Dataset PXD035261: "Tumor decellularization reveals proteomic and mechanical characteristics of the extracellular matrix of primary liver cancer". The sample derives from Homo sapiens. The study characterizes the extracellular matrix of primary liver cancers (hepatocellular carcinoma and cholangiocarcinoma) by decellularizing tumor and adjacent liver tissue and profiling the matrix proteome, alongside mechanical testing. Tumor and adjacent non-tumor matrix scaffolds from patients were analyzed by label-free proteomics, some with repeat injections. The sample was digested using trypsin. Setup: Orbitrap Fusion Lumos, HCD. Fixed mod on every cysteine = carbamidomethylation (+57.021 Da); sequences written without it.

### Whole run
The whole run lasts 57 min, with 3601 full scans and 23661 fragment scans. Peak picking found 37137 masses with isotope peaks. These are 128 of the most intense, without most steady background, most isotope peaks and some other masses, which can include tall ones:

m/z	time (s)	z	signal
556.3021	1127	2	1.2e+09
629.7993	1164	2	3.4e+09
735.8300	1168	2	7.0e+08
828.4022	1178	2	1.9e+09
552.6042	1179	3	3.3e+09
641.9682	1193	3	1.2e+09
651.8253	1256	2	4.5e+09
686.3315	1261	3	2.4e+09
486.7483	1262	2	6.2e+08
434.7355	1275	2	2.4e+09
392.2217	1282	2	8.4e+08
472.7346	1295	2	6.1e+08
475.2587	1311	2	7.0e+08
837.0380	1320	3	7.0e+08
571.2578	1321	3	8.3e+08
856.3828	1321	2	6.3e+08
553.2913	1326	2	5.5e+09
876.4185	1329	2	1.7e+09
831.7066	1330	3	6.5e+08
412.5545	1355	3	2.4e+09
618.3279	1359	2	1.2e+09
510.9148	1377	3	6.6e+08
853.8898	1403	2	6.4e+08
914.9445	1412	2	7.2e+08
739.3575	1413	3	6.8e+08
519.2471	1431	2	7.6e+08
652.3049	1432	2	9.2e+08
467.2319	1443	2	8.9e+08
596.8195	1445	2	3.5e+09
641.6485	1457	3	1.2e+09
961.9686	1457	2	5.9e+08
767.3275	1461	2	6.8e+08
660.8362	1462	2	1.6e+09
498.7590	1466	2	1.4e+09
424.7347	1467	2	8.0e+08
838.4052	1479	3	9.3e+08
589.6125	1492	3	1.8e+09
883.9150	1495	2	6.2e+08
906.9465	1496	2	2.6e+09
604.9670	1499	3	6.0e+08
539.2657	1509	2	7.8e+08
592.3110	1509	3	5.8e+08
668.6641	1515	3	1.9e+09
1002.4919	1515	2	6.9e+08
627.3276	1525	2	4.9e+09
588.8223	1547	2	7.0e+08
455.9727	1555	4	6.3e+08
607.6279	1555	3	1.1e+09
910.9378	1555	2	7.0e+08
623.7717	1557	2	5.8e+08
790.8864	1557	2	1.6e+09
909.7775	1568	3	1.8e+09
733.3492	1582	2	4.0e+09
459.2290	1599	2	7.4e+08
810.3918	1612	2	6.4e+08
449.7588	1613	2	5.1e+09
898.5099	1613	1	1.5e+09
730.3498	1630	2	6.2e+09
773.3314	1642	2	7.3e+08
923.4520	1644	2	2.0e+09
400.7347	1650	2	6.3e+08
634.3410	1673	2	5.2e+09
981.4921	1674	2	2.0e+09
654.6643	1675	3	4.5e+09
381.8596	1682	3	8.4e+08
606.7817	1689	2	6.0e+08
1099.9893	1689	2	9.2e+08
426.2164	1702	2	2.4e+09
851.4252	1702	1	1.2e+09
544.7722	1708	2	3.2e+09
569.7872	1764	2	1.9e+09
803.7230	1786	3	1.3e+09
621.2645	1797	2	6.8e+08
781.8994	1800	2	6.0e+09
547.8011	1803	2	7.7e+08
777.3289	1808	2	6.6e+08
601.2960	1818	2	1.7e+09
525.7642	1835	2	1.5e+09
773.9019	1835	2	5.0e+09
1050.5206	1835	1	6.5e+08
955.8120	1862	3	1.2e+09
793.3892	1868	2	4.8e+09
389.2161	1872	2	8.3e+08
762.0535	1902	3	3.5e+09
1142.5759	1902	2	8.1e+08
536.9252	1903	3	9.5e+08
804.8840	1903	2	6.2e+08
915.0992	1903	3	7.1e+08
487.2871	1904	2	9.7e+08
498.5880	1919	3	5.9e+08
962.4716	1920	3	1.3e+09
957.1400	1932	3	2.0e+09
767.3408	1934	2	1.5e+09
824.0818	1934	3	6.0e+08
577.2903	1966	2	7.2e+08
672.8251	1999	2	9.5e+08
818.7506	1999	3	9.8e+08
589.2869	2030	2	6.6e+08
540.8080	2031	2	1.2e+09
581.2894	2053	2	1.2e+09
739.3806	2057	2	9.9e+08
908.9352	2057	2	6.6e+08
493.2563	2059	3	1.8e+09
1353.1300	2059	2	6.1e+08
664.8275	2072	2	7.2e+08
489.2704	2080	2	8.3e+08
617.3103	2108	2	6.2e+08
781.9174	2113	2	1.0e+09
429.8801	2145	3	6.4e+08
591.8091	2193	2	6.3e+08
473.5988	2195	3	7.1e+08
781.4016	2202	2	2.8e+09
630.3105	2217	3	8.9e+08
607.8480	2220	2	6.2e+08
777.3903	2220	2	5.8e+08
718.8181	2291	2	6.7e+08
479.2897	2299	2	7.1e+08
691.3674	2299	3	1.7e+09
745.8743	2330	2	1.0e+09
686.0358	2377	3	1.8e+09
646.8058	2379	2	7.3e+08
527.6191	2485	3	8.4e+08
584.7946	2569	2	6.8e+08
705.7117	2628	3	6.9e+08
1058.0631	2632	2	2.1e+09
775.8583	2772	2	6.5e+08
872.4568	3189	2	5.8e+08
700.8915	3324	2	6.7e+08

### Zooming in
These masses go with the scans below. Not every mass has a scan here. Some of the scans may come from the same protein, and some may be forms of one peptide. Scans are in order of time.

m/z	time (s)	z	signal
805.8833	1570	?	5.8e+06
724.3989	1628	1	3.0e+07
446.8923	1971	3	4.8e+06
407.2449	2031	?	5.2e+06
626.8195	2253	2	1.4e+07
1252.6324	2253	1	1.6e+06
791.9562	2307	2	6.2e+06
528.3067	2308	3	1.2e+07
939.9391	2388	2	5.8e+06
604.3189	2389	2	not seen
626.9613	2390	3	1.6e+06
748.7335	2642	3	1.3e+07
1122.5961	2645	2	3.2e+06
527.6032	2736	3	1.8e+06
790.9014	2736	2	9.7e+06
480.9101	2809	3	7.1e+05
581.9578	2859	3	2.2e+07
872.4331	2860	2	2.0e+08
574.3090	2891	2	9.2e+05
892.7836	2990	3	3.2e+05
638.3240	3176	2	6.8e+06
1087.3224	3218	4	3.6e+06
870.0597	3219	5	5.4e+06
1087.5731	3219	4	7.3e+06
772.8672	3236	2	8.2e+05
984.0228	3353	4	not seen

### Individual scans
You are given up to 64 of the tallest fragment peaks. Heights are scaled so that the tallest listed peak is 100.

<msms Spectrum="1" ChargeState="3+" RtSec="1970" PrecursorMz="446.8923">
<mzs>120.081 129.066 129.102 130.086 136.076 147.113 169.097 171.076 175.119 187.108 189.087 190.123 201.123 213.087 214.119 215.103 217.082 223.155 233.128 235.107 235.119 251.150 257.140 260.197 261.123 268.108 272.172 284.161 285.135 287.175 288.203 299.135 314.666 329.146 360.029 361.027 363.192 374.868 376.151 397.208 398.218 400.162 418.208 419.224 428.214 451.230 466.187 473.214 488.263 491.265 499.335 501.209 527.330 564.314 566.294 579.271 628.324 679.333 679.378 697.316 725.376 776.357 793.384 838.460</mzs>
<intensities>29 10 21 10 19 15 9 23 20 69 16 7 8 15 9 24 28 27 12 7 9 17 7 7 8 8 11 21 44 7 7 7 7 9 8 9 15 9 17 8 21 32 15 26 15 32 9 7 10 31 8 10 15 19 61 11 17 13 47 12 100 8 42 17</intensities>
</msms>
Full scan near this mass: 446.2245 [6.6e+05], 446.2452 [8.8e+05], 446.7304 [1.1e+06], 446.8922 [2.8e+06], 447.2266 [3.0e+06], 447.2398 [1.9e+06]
Fragment annotation: {"y1": 147.11, "y2": 260.20, "y4": 491.27, "y5": 628.32, "y5²⁺": 314.67, "y6": 725.38, "y6²⁺": 363.19, "y7": 838.46, "y8²⁺": 488.26, "y9³⁺": 374.87, "b2": 217.08, "b4": 501.21, "y1-H2O": 129.10, "y1-NH3": 130.09, "a2": 189.09, "a4": 473.21, "internal FHI": 398.22, "internal DFH": 400.16, "internal PHAC": 466.19, "internal PHACL": 579.27, "F immonium": 120.08}
Likeliest peptide: TDFHIPHACLK [firm]

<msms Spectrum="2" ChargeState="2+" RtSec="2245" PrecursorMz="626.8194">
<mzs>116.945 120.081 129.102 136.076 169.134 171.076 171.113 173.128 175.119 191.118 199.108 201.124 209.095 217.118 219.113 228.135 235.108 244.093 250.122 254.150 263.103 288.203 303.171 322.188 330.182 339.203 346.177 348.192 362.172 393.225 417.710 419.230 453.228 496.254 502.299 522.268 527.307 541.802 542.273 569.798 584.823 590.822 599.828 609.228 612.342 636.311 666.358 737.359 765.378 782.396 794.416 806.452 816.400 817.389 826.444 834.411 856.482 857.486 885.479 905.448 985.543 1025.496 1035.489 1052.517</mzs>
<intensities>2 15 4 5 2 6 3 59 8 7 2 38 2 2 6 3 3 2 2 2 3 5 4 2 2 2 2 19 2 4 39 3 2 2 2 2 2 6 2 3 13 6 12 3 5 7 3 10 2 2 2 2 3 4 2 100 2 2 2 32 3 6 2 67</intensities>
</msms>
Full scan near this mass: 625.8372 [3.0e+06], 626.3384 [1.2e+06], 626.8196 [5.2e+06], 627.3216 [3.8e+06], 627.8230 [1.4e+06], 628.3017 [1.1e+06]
Fragment annotation: {"y1": 175.12, "y2": 322.19, "y3": 393.23, "y4": 522.27, "y5": 636.31, "y6": 737.36, "y7": 834.41, "y7²⁺": 417.71, "y8": 905.45, "y8²⁺": 453.23, "y9": 1052.52, "b2": 201.12, "b3": 348.19, "b4": 419.23, "y7-H2O": 816.40, "y7-NH3": 817.39, "y9-NH3": 1035.49, "b3-H2O": 330.18, "a2": 173.13, "internal PT-CO": 171.11, "internal FA-CO": 191.12, "internal PT": 199.11, "internal FA": 219.11, "internal NE": 244.09, "F immonium": 120.08}
Likeliest peptide: TVFAPTNEAFR [firm]

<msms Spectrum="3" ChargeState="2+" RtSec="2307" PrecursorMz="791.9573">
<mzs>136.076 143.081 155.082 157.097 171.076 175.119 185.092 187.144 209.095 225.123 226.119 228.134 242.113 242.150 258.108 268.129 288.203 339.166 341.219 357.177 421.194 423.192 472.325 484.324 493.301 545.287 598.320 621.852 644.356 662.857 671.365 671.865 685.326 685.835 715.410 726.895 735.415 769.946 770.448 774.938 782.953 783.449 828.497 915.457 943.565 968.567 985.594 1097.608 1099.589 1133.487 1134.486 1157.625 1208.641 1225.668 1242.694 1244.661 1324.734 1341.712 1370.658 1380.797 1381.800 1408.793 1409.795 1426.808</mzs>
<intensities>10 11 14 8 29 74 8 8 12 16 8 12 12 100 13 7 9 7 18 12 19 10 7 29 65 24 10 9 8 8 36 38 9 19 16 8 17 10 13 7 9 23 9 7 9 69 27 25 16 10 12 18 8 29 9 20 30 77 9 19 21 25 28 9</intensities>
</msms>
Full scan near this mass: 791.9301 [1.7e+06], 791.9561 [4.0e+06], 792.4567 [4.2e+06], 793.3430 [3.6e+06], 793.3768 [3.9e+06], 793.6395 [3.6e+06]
Fragment annotation: {"y1": 175.12, "y2": 288.20, "y4": 484.32, "y8": 985.59, "y8²⁺": 493.30, "y10": 1242.69, "y10²⁺": 621.85, "y12²⁺": 735.42, "b2": 242.15, "b3": 341.22, "b5": 598.32, "b9": 1099.59, "b12": 1408.79, "y8-NH3": 968.57, "y9-NH3": 1097.61, "y10-NH3": 1225.67, "y11-NH3": 1324.73, "y12-NH3²⁺": 726.90, "b2-NH3": 225.12, "a12": 1380.80, "p-H2O²⁺": 782.95, "p-NH3²⁺": 783.45, "internal QV": 228.13, "internal QE": 258.11, "internal VQE-H2O": 339.17, "internal VQE": 357.18, "a12 M+1": 1381.80, "b12 M+1": 1409.80}
Likeliest peptide: IQVQEPFTRPVLR [firm]

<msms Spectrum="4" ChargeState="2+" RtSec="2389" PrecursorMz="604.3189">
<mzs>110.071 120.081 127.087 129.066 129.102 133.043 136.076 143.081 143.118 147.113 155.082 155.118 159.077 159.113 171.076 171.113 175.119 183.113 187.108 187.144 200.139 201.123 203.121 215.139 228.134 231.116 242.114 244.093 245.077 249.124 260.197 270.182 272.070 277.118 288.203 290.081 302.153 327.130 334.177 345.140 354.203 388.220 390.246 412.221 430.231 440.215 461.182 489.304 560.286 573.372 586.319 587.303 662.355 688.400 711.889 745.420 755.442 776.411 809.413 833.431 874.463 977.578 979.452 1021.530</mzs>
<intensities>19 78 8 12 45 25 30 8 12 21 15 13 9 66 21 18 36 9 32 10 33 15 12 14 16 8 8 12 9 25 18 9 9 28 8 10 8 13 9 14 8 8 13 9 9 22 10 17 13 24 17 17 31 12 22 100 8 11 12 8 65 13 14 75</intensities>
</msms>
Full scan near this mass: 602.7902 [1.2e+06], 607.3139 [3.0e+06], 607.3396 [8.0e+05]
Fragment annotation: {"y1": 175.12, "y2": 288.20, "y5": 573.37, "y6": 688.40, "y7": 745.42, "y8": 874.46, "y9": 1021.53, "b2": 187.11, "b3": 334.18, "a2": 159.11, "F immonium": 120.08}
Likeliest peptide: SVFEGDSVVLR [firm]

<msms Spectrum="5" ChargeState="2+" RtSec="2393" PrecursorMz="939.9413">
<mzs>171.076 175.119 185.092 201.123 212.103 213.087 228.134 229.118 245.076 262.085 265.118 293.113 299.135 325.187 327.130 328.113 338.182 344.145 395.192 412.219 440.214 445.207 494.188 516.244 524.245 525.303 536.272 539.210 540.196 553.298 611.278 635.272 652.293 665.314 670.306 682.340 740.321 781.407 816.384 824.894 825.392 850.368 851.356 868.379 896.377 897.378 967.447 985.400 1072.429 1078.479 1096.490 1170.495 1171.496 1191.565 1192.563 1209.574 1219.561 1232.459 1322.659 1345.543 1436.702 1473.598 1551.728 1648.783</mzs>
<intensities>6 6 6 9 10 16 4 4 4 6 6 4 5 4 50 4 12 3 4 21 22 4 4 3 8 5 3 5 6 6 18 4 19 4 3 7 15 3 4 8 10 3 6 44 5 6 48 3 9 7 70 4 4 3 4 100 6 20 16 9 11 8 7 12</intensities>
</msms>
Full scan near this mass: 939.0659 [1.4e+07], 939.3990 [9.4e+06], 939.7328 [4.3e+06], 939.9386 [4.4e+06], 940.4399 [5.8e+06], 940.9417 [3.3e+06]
Fragment annotation: {"y1": 175.12, "y2": 338.18, "y4": 524.25, "y5": 611.28, "y6": 740.32, "y7": 868.38, "y8": 967.45, "y9": 1096.49, "y10": 1209.57, "y11": 1322.66, "y12": 1436.70, "y13": 1551.73, "y14": 1648.78, "y14²⁺": 824.89, "b6": 670.31, "y7-H2O": 850.37, "y7-NH3": 851.36, "y9-H2O": 1078.48, "y10-H2O": 1191.57, "y14-NH3²⁺": 816.38, "b2-H2O": 213.09, "b5-H2O": 539.21, "b5-NH3": 540.20, "b6-H2O": 652.29, "internal EV-CO": 201.12, "internal NI": 228.13, "internal EV": 229.12, "internal PDN": 327.13, "internal PDNI": 440.21, "internal PDNIL": 553.30, "internal PDNILE": 682.34, "y14²⁺ M+1": 825.39, "y10-H2O M+1": 1192.56}
Likeliest peptide: ETPDNILEVQESGEYR [firm]
Another precursor seems to contribute: EYLGAICSCTCFGGQR, charge 2, m/z 939.90; its peaks: b2 293.11, y8 985.40, y9 1072.43, y10 1232.46, y11 1345.54, y13 1473.60

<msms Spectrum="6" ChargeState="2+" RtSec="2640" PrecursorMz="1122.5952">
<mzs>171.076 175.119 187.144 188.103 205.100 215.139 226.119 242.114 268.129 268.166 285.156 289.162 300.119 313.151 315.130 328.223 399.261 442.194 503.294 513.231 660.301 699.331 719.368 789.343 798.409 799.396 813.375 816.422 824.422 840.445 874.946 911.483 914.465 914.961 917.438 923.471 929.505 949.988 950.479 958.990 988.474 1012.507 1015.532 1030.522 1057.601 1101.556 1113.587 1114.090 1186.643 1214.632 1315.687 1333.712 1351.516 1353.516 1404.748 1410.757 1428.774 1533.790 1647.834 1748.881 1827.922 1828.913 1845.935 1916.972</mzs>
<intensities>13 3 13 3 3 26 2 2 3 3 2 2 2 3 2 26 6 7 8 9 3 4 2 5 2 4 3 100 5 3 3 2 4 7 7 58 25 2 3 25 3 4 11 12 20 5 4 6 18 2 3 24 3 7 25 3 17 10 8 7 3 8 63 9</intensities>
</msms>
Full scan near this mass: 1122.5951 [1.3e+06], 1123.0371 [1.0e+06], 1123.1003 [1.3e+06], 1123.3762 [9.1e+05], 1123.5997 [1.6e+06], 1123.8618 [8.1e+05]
Fragment annotation: {"y1": 175.12, "y2": 289.16, "y4": 503.29, "y6": 719.37, "y7": 816.42, "y8": 929.51, "y9": 1057.60, "y10": 1186.64, "y11": 1333.71, "y12": 1404.75, "y13": 1533.79, "y14": 1647.83, "y14²⁺": 824.42, "y15": 1748.88, "y15²⁺": 874.95, "y16": 1845.94, "y16²⁺": 923.47, "y17": 1916.97, "y17²⁺": 958.99, "y18²⁺": 1015.53, "b2": 215.14, "b3": 328.22, "b4": 399.26, "b8": 840.45, "b9": 911.48, "b12": 1315.69, "b13": 1428.77, "y7-H2O": 798.41, "y7-NH3": 799.40, "y16-H2O": 1827.92, "y16-NH3": 1828.91, "y16-H2O²⁺": 914.47, "y16-NH3²⁺": 914.96, "y17-H2O²⁺": 949.99, "y17-NH3²⁺": 950.48, "b13-H2O": 1410.76, "a2": 187.14, "p-H2O²⁺": 1113.59, "p-NH3²⁺": 1114.09, "internal PTN": 313.15, "internal NEA": 315.13, "internal PTNE": 442.19, "internal PTNEA": 513.23, "internal PTNEAF": 660.30}
Likeliest peptide: TLLAPTNEAFEKIPSETLNR [firm]

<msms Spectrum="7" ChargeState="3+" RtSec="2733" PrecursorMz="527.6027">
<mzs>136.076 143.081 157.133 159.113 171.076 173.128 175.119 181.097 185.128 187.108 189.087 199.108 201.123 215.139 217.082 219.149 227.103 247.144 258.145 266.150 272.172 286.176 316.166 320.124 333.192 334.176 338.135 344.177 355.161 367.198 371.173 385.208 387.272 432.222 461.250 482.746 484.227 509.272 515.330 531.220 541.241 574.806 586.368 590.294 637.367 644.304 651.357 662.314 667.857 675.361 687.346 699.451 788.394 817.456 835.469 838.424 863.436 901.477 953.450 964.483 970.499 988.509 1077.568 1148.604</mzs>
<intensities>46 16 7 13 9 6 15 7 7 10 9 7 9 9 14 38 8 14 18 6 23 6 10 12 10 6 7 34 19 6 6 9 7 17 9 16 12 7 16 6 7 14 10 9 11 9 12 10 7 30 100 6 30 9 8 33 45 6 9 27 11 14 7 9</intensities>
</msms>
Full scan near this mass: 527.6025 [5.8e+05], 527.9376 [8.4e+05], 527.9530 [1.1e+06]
Fragment annotation: {"y2": 333.19, "y3": 461.25, "y4": 590.29, "y5": 687.35, "y5²⁺": 344.18, "y6": 788.39, "y7": 901.48, "y8": 988.51, "b2": 143.08, "y2-NH3": 316.17, "y8-H2O": 970.50, "b7-H2O": 662.31, "internal SSY-H2O": 320.12, "internal SSY": 338.14, "internal PEQ": 355.16, "internal PEQW": 541.24, "Y immonium": 136.08}
Likeliest peptide: AASSYLSLTPEQWK [firm]

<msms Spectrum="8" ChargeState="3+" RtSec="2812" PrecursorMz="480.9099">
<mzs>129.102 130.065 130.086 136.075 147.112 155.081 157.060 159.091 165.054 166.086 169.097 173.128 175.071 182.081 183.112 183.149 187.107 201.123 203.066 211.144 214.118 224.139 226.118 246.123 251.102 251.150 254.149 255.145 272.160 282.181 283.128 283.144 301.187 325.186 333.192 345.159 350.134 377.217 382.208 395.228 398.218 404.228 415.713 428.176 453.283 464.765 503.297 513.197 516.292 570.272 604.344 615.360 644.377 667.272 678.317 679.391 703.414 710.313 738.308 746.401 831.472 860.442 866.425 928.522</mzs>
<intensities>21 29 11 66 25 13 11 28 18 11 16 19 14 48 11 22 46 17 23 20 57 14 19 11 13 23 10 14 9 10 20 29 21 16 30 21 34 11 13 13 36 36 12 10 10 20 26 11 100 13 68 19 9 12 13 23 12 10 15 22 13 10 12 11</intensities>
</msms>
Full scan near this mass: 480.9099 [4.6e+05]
Fragment annotation: {"y1": 147.11, "y2": 333.19, "y3": 404.23, "y4": 503.30, "y5": 604.34, "y6": 703.41, "y8": 831.47, "y9": 928.52, "y9²⁺": 464.77, "b2": 203.07, "b3": 350.13, "b4": 513.20, "b6": 667.27, "b7": 738.31, "y1-H2O": 129.10, "y1-NH3": 130.09, "a2": 175.07, "a7": 710.31, "internal PGA": 226.12, "internal AVT-H2O": 254.15, "internal AVT": 272.16, "internal PGAV": 325.19, "Y immonium": 136.08, "W immonium": 159.09}
Likeliest peptide: SDFYPGAVTVAWK [firm]

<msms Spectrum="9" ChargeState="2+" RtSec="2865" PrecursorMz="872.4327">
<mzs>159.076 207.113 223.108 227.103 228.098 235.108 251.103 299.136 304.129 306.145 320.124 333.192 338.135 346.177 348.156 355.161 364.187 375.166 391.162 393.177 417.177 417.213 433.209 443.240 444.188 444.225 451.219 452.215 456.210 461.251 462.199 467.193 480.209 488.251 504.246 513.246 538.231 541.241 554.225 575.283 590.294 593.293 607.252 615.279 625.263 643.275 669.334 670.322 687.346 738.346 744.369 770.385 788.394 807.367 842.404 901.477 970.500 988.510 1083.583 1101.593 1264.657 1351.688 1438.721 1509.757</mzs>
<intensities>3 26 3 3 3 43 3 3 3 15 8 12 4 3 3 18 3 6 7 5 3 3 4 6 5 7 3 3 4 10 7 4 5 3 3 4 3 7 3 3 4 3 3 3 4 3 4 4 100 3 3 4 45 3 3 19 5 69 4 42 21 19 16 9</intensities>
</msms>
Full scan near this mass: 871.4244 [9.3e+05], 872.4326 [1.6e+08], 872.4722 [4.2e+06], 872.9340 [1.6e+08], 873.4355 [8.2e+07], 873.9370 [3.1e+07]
Compared with scan 7, the neutral mass is about 163.06 Da heavier. Shared peaks include scan 7's y2, y3, y4, y5, y6, y7 and y8. Moved by the same mass: scan 7's b2 to 306.15 (b3 here).
Fragment annotation: {"y2": 333.19, "y3": 461.25, "y4": 590.29, "y5": 687.35, "y6": 788.39, "y7": 901.48, "y8": 988.51, "y9": 1101.59, "y10": 1264.66, "y11": 1351.69, "y12": 1438.72, "y13": 1509.76, "b2": 235.11, "b3": 306.15, "b4": 393.18, "b5": 480.21, "b6": 643.28, "y3-H2O": 443.24, "y3-NH3": 444.23, "y5-H2O": 669.33, "y5-NH3": 670.32, "y6-H2O": 770.39, "y8-H2O": 970.50, "y9-H2O": 1083.58, "b4-H2O": 375.17, "b5-H2O": 462.20, "b6-H2O": 625.26, "b7-H2O": 738.35, "a2": 207.11, "a5": 452.22, "a6": 615.28, "internal AS": 159.08, "internal SY-CO": 223.11, "internal PE": 227.10, "internal SY": 251.10, "internal SSY-H2O": 320.12, "internal SSY": 338.14, "internal SYL-H2O": 346.18, "internal PEQ": 355.16, "internal SYL": 364.19, "internal EQW": 444.19, "internal SSYL": 451.22, "internal TPEQ": 456.21, "internal PEQW": 541.24}
Likeliest peptide: YAASSYLSLTPEQWK [firm]

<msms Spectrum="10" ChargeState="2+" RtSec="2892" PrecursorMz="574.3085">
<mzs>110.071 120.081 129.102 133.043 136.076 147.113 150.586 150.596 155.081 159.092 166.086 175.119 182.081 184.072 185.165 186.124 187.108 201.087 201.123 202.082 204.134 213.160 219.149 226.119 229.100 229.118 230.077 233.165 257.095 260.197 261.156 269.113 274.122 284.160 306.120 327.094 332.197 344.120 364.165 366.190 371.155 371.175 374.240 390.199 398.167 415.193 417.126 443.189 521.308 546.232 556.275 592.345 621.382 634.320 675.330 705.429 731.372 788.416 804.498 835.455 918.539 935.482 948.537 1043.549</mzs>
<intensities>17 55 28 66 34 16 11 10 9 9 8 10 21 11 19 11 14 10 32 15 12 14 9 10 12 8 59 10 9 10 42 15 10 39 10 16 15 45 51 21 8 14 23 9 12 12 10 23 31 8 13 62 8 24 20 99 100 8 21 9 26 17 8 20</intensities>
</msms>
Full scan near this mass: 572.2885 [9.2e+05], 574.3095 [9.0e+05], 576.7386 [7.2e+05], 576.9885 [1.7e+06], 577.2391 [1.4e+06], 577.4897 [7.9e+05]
Fragment annotation: {"y1": 147.11, "y2": 261.16, "y3": 374.24, "y4": 521.31, "y5": 592.35, "y6": 705.43, "y7": 804.50, "y8": 918.54, "b2": 230.08, "b3": 344.12, "b4": 443.19, "b5": 556.28, "y1-H2O": 129.10, "b3-NH3": 327.09, "a2": 202.08, "a4": 415.19, "internal LAF": 332.20, "F immonium": 120.08}
Likeliest peptide: NDNVLAFLNK [firm]

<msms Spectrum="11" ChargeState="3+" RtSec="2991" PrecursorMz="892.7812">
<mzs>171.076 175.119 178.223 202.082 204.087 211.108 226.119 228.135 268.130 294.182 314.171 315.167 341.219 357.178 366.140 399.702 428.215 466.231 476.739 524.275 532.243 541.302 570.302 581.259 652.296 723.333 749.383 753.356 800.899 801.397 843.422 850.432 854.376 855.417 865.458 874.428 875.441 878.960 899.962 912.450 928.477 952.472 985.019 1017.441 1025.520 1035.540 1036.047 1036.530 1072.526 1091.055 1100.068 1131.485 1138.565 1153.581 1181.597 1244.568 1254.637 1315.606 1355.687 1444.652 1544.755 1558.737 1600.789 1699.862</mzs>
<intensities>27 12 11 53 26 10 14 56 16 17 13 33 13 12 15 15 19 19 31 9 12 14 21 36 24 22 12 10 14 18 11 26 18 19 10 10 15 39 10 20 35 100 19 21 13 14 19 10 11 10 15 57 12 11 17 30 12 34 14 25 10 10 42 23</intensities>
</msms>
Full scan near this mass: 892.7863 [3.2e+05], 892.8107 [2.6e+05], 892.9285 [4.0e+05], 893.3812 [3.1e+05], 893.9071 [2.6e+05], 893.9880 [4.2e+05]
Fragment annotation: {"y6": 749.38, "y7": 912.45, "y8": 1025.52, "y9": 1153.58, "y10": 1254.64, "y11": 1355.69, "y14": 1600.79, "y14²⁺": 800.90, "y15": 1699.86, "y15²⁺": 850.43, "y16²⁺": 899.96, "y17²⁺": 928.48, "y18²⁺": 985.02, "y19²⁺": 1035.54, "y20²⁺": 1100.07, "y21²⁺": 1181.60, "b2": 202.08, "b3": 315.17, "y20-H2O²⁺": 1091.06, "y14²⁺ M+1": 801.40, "y19²⁺ M+1": 1036.05}
Likeliest peptide: SNLYETLGVVGSTTTQLYTDRTEK [firm]

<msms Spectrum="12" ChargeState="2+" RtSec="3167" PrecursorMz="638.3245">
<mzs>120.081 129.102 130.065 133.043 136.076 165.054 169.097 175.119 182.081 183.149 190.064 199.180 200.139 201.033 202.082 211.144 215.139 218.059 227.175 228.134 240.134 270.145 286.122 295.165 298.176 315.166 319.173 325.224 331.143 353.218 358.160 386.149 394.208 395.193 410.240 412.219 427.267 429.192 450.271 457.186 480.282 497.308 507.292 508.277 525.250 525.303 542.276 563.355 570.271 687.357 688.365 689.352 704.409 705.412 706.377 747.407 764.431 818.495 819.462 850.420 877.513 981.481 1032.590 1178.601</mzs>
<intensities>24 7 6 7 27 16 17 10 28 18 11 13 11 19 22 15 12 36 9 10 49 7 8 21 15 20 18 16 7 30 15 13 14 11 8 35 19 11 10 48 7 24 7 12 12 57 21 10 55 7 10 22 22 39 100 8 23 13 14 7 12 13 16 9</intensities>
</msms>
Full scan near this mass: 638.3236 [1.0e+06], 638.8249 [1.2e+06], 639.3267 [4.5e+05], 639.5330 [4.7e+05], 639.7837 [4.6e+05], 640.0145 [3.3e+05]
Fragment annotation: {"y1": 182.08, "y2": 295.17, "y6": 706.38, "y7": 819.46, "b2": 218.06, "b4": 386.15, "b5": 457.19, "b6": 570.27, "b10": 981.48, "y6-H2O": 688.37, "y6-NH3": 689.35, "a2": 190.06, "a5": 429.19, "a6": 542.28, "internal PAA": 240.13, "internal PLS": 298.18, "internal LSN": 315.17, "internal PAAL": 353.22, "internal PLSN": 412.22, "internal PAALP": 450.27, "internal PLSNL": 525.30, "internal PAALPL": 563.36, "C(cam) immonium": 133.04, "Y immonium": 136.08}
Likeliest peptide: GCPAALPLSNLY [firm]

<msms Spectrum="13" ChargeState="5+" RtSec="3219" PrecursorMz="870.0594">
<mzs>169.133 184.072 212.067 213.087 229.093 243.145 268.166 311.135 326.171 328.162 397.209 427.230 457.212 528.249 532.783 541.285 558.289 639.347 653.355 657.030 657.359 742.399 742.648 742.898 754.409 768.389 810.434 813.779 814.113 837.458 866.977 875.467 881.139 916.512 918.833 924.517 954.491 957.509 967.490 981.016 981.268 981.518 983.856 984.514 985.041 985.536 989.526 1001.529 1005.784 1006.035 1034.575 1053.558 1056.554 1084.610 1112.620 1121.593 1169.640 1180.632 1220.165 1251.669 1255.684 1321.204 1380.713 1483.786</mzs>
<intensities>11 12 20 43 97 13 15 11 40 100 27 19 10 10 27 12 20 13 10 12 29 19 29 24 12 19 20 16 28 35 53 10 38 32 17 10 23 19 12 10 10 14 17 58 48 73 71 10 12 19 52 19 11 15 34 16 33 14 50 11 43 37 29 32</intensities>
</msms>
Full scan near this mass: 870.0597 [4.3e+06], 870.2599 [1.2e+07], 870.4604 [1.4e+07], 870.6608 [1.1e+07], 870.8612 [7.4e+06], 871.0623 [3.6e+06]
Fragment annotation: {"y9²⁺": 532.78, "y11²⁺": 653.36, "y14²⁺": 810.43, "y15²⁺": 866.98, "y16²⁺": 916.51, "y17²⁺": 985.04, "y17³⁺": 657.03, "y18²⁺": 1034.58, "y20²⁺": 1112.62, "y21²⁺": 1169.64, "y22²⁺": 1220.17, "y22³⁺": 813.78, "y23²⁺": 1255.68, "y23³⁺": 837.46, "y24²⁺": 1321.20, "y24³⁺": 881.14, "y25³⁺": 918.83, "y27²⁺": 1483.79, "y27³⁺": 989.53, "y31³⁺": 1121.59, "b2": 229.09, "b3": 328.16, "b4": 427.23, "b9": 984.51, "b10²⁺": 541.29, "b11": 1180.63, "b12": 1251.67, "b13": 1380.71, "b2-NH3": 212.07, "b3-NH3": 311.14, "internal PD": 213.09, "internal NK": 243.15, "internal PVA": 268.17, "internal EPV": 326.17, "internal EPVA": 397.21, "internal PDIM": 457.21, "internal PDIMA": 528.25, "y22³⁺ M+1": 814.11, "y17²⁺ M+1": 985.54}
Likeliest peptide: NNVVSVNKEPVAEPDIMATNGVVHVITNVLQPPANRPQER [firm]

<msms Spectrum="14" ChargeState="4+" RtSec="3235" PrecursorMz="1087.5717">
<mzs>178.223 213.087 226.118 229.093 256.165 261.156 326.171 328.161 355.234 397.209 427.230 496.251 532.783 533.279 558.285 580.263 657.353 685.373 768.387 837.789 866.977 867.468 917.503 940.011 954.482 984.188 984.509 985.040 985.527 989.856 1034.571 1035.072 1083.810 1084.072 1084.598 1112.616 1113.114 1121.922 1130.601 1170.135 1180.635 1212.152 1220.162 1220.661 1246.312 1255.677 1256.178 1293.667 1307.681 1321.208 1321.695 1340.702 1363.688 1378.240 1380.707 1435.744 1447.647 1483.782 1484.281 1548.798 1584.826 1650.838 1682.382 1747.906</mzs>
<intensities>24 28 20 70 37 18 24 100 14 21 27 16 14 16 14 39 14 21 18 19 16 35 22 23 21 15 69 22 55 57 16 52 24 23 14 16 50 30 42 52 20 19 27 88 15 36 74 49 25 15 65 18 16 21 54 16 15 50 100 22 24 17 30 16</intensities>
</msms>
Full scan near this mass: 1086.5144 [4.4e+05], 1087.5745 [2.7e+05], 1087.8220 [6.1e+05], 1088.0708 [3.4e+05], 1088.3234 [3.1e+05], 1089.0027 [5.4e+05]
Fragment annotation: {"y5": 685.37, "y9²⁺": 533.28, "y15²⁺": 867.47, "y17²⁺": 985.53, "y17³⁺": 657.35, "y18²⁺": 1035.07, "y19²⁺": 1084.60, "y20²⁺": 1113.11, "y21²⁺": 1170.14, "y22²⁺": 1220.66, "y23²⁺": 1256.18, "y23³⁺": 837.79, "y24²⁺": 1321.70, "y25²⁺": 1378.24, "y26²⁺": 1435.74, "y27²⁺": 1484.28, "y27³⁺": 989.86, "y28²⁺": 1548.80, "y31²⁺": 1682.38, "y31³⁺": 1121.92, "y37³⁺": 1340.70, "b2": 229.09, "b3": 328.16, "b4": 427.23, "b9": 984.51, "b11": 1180.64, "b13": 1380.71, "b18²⁺": 954.48, "b25²⁺": 1307.68, "y22-NH3²⁺": 1212.15, "b5-H2O": 496.25, "b13-NH3": 1363.69, "internal PD": 213.09, "internal QP": 226.12, "internal GVV": 256.17, "internal EPV": 326.17, "internal EPVA": 397.21}
Likeliest peptide: NNVVSVNKEPVAEPDIMATNGVVHVITNVLQPPAN[Deamidated]RPQER [speculative]; else NNVVSVNKEPVAEPDIMATN[Deamidated]GVVHVITNVLQPPANRPQER [speculative]; else NNVVSVNKEPVAEPDIMATNGVVHVITN[Deamidated]VLQPPANRPQER [speculative]; else NNVVSVNKEPVAEPDIMATNGVVHVITNVLQ[Deamidated]PPANRPQER [speculative]
Localization is not certain.

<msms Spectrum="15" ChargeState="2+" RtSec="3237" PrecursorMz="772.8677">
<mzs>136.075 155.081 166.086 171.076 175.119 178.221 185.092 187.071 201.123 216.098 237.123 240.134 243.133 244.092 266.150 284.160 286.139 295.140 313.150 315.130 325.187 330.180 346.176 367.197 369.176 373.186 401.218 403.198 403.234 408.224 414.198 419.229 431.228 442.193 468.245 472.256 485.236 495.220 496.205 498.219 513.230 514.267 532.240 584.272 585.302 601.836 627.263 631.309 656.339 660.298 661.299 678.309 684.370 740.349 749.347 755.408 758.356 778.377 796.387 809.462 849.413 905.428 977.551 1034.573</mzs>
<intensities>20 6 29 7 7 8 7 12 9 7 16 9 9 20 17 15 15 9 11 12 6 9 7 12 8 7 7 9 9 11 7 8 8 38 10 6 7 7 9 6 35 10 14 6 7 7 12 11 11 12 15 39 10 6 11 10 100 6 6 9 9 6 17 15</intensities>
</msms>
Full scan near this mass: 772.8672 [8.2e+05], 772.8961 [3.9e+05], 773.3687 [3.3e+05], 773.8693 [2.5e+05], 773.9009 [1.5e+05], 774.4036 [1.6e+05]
Fragment annotation: {"y1": 166.09, "y2": 237.12, "y6": 678.31, "y7": 749.35, "b2": 187.07, "b3": 286.14, "b7": 796.39, "y6-H2O": 660.30, "b5-H2O": 532.24, "b6-H2O": 631.31, "b7-H2O": 778.38, "b8-H2O": 849.41, "internal PTN-H2O": 295.14, "internal PTN": 313.15, "internal NEA": 315.13, "internal TVFA": 419.23, "internal PTNE": 442.19, "internal PTNEA": 513.23, "Y immonium": 136.08}
Likeliest peptide: EGVYTVFAPTNEAF [good]

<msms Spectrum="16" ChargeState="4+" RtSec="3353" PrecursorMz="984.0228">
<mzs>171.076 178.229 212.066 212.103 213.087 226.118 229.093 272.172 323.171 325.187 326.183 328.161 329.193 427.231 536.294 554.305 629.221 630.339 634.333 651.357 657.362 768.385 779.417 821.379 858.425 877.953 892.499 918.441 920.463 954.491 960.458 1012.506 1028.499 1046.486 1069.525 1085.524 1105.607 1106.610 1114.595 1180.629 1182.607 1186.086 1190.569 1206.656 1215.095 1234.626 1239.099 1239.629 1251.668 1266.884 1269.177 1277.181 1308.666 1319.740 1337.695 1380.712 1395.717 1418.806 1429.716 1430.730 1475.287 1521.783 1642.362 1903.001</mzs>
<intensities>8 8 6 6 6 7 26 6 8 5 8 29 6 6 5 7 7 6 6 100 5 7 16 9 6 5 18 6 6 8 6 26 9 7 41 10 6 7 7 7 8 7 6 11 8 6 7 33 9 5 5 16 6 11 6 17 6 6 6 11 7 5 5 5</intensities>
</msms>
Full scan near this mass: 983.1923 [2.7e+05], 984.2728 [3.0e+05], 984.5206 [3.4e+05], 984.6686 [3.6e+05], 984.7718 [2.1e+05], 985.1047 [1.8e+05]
Compared with scan 13, the neutral mass is about 413.20 Da lighter. The peaks in common include that scan's b2, b3, b4, b11, b12 and b13. Shifted by that mass, divided by the ion's charge: scan 13's y9²⁺ to 326.18 (y6²⁺ here), y24²⁺ to 1114.60 (y21²⁺ here), y27²⁺ to 1277.18 (y24²⁺ here).
Fragment annotation: {"y2": 272.17, "y5": 554.31, "y6": 651.36, "y6²⁺": 326.18, "y7": 779.42, "y8": 892.50, "y10": 1105.61, "y11": 1206.66, "y12": 1319.74, "y13": 1418.81, "y21²⁺": 1114.60, "y24²⁺": 1277.18, "y28²⁺": 1475.29, "b2": 229.09, "b3": 328.16, "b4": 427.23, "b11": 1180.63, "b12": 1251.67, "b13": 1380.71, "b18²⁺": 954.49, "y6-NH3": 634.33, "b2-NH3": 212.07, "internal PD": 213.09, "internal QP": 226.12, "internal QPP": 323.17, "internal PPANR": 536.29, "y10 M+1": 1106.61}
Likeliest peptide: NNVVSVNKEPVAEPDIMATNGVVHVITNVLQPPANRP [firm]

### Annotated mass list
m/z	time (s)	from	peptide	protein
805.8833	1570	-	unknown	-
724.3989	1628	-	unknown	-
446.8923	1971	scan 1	TDFHIPHACLK	FCRL5
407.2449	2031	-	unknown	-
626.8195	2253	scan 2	TVFAPTNEAFR	TGFBI
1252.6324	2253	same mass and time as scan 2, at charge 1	TVFAPTNEAFR	TGFBI
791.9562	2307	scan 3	IQVQEPFTRPVLR	FCRL5
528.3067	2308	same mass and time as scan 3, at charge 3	IQVQEPFTRPVLR	FCRL5
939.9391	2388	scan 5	ETPDNILEVQESGEYR	FCRL5
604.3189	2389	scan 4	SVFEGDSVVLR	FCRL5
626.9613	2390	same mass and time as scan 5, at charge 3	ETPDNILEVQESGEYR	FCRL5
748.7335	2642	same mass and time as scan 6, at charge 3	TLLAPTNEAFEKIPSETLNR	TGFBI
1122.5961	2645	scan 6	TLLAPTNEAFEKIPSETLNR	TGFBI
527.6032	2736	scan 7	AASSYLSLTPEQWK	IGLC2 (or a close relative)
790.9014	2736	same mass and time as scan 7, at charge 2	AASSYLSLTPEQWK	IGLC2 (or a close relative)
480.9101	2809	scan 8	SDFYPGAVTVAWK	IGLC2 (or a close relative)
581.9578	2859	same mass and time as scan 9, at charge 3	YAASSYLSLTPEQWK	IGLC2 (or a close relative)
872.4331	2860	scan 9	YAASSYLSLTPEQWK	IGLC2 (or a close relative)
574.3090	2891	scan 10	NDNVLAFLNK	FCRL5
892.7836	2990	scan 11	SNLYETLGVVGSTTTQLYTDRTEK	TGFBI
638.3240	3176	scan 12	GCPAALPLSNLY	TGFBI
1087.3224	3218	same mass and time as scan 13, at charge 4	NNVVSVNKEPVAEPDIMATNGVVHVITNVLQPPANRPQER	TGFBI
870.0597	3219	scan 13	NNVVSVNKEPVAEPDIMATNGVVHVITNVLQPPANRPQER	TGFBI
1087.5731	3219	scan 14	NNVVSVNKEPVAEPDIMATNGVVHVITNVLQPPAN[Deamidated]RPQER (site uncertain)	TGFBI
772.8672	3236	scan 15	EGVYTVFAPTNEAF	TGFBI
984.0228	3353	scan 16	NNVVSVNKEPVAEPDIMATNGVVHVITNVLQPPANRP	TGFBI

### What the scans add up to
- Scans 1, 3, 4, 5 and 10: 5 peptides of Fc receptor-like protein 5 (FCRL5, Q96RD9). These scans cover residues 69-84, 112-122, 138-147, 149-159 and 183-195 of its 977 residues.
- Scans 2, 6, 11, 12, 13, 14, 15 and 16: 7 peptides of Transforming growth factor-beta-induced protein ig-h3 (TGFBI, Q15582). These scans cover residues 96-127, 276-295, 534-548 and 603-642 of its 683 residues.
- Scans 7, 8 and 9: 3 peptides of Immunoglobulin lambda constant 2 (IGLC2, P0DOY2). These scans cover residues 31-43 and 66-80 of its 106 residues. Each could also come from a close relative.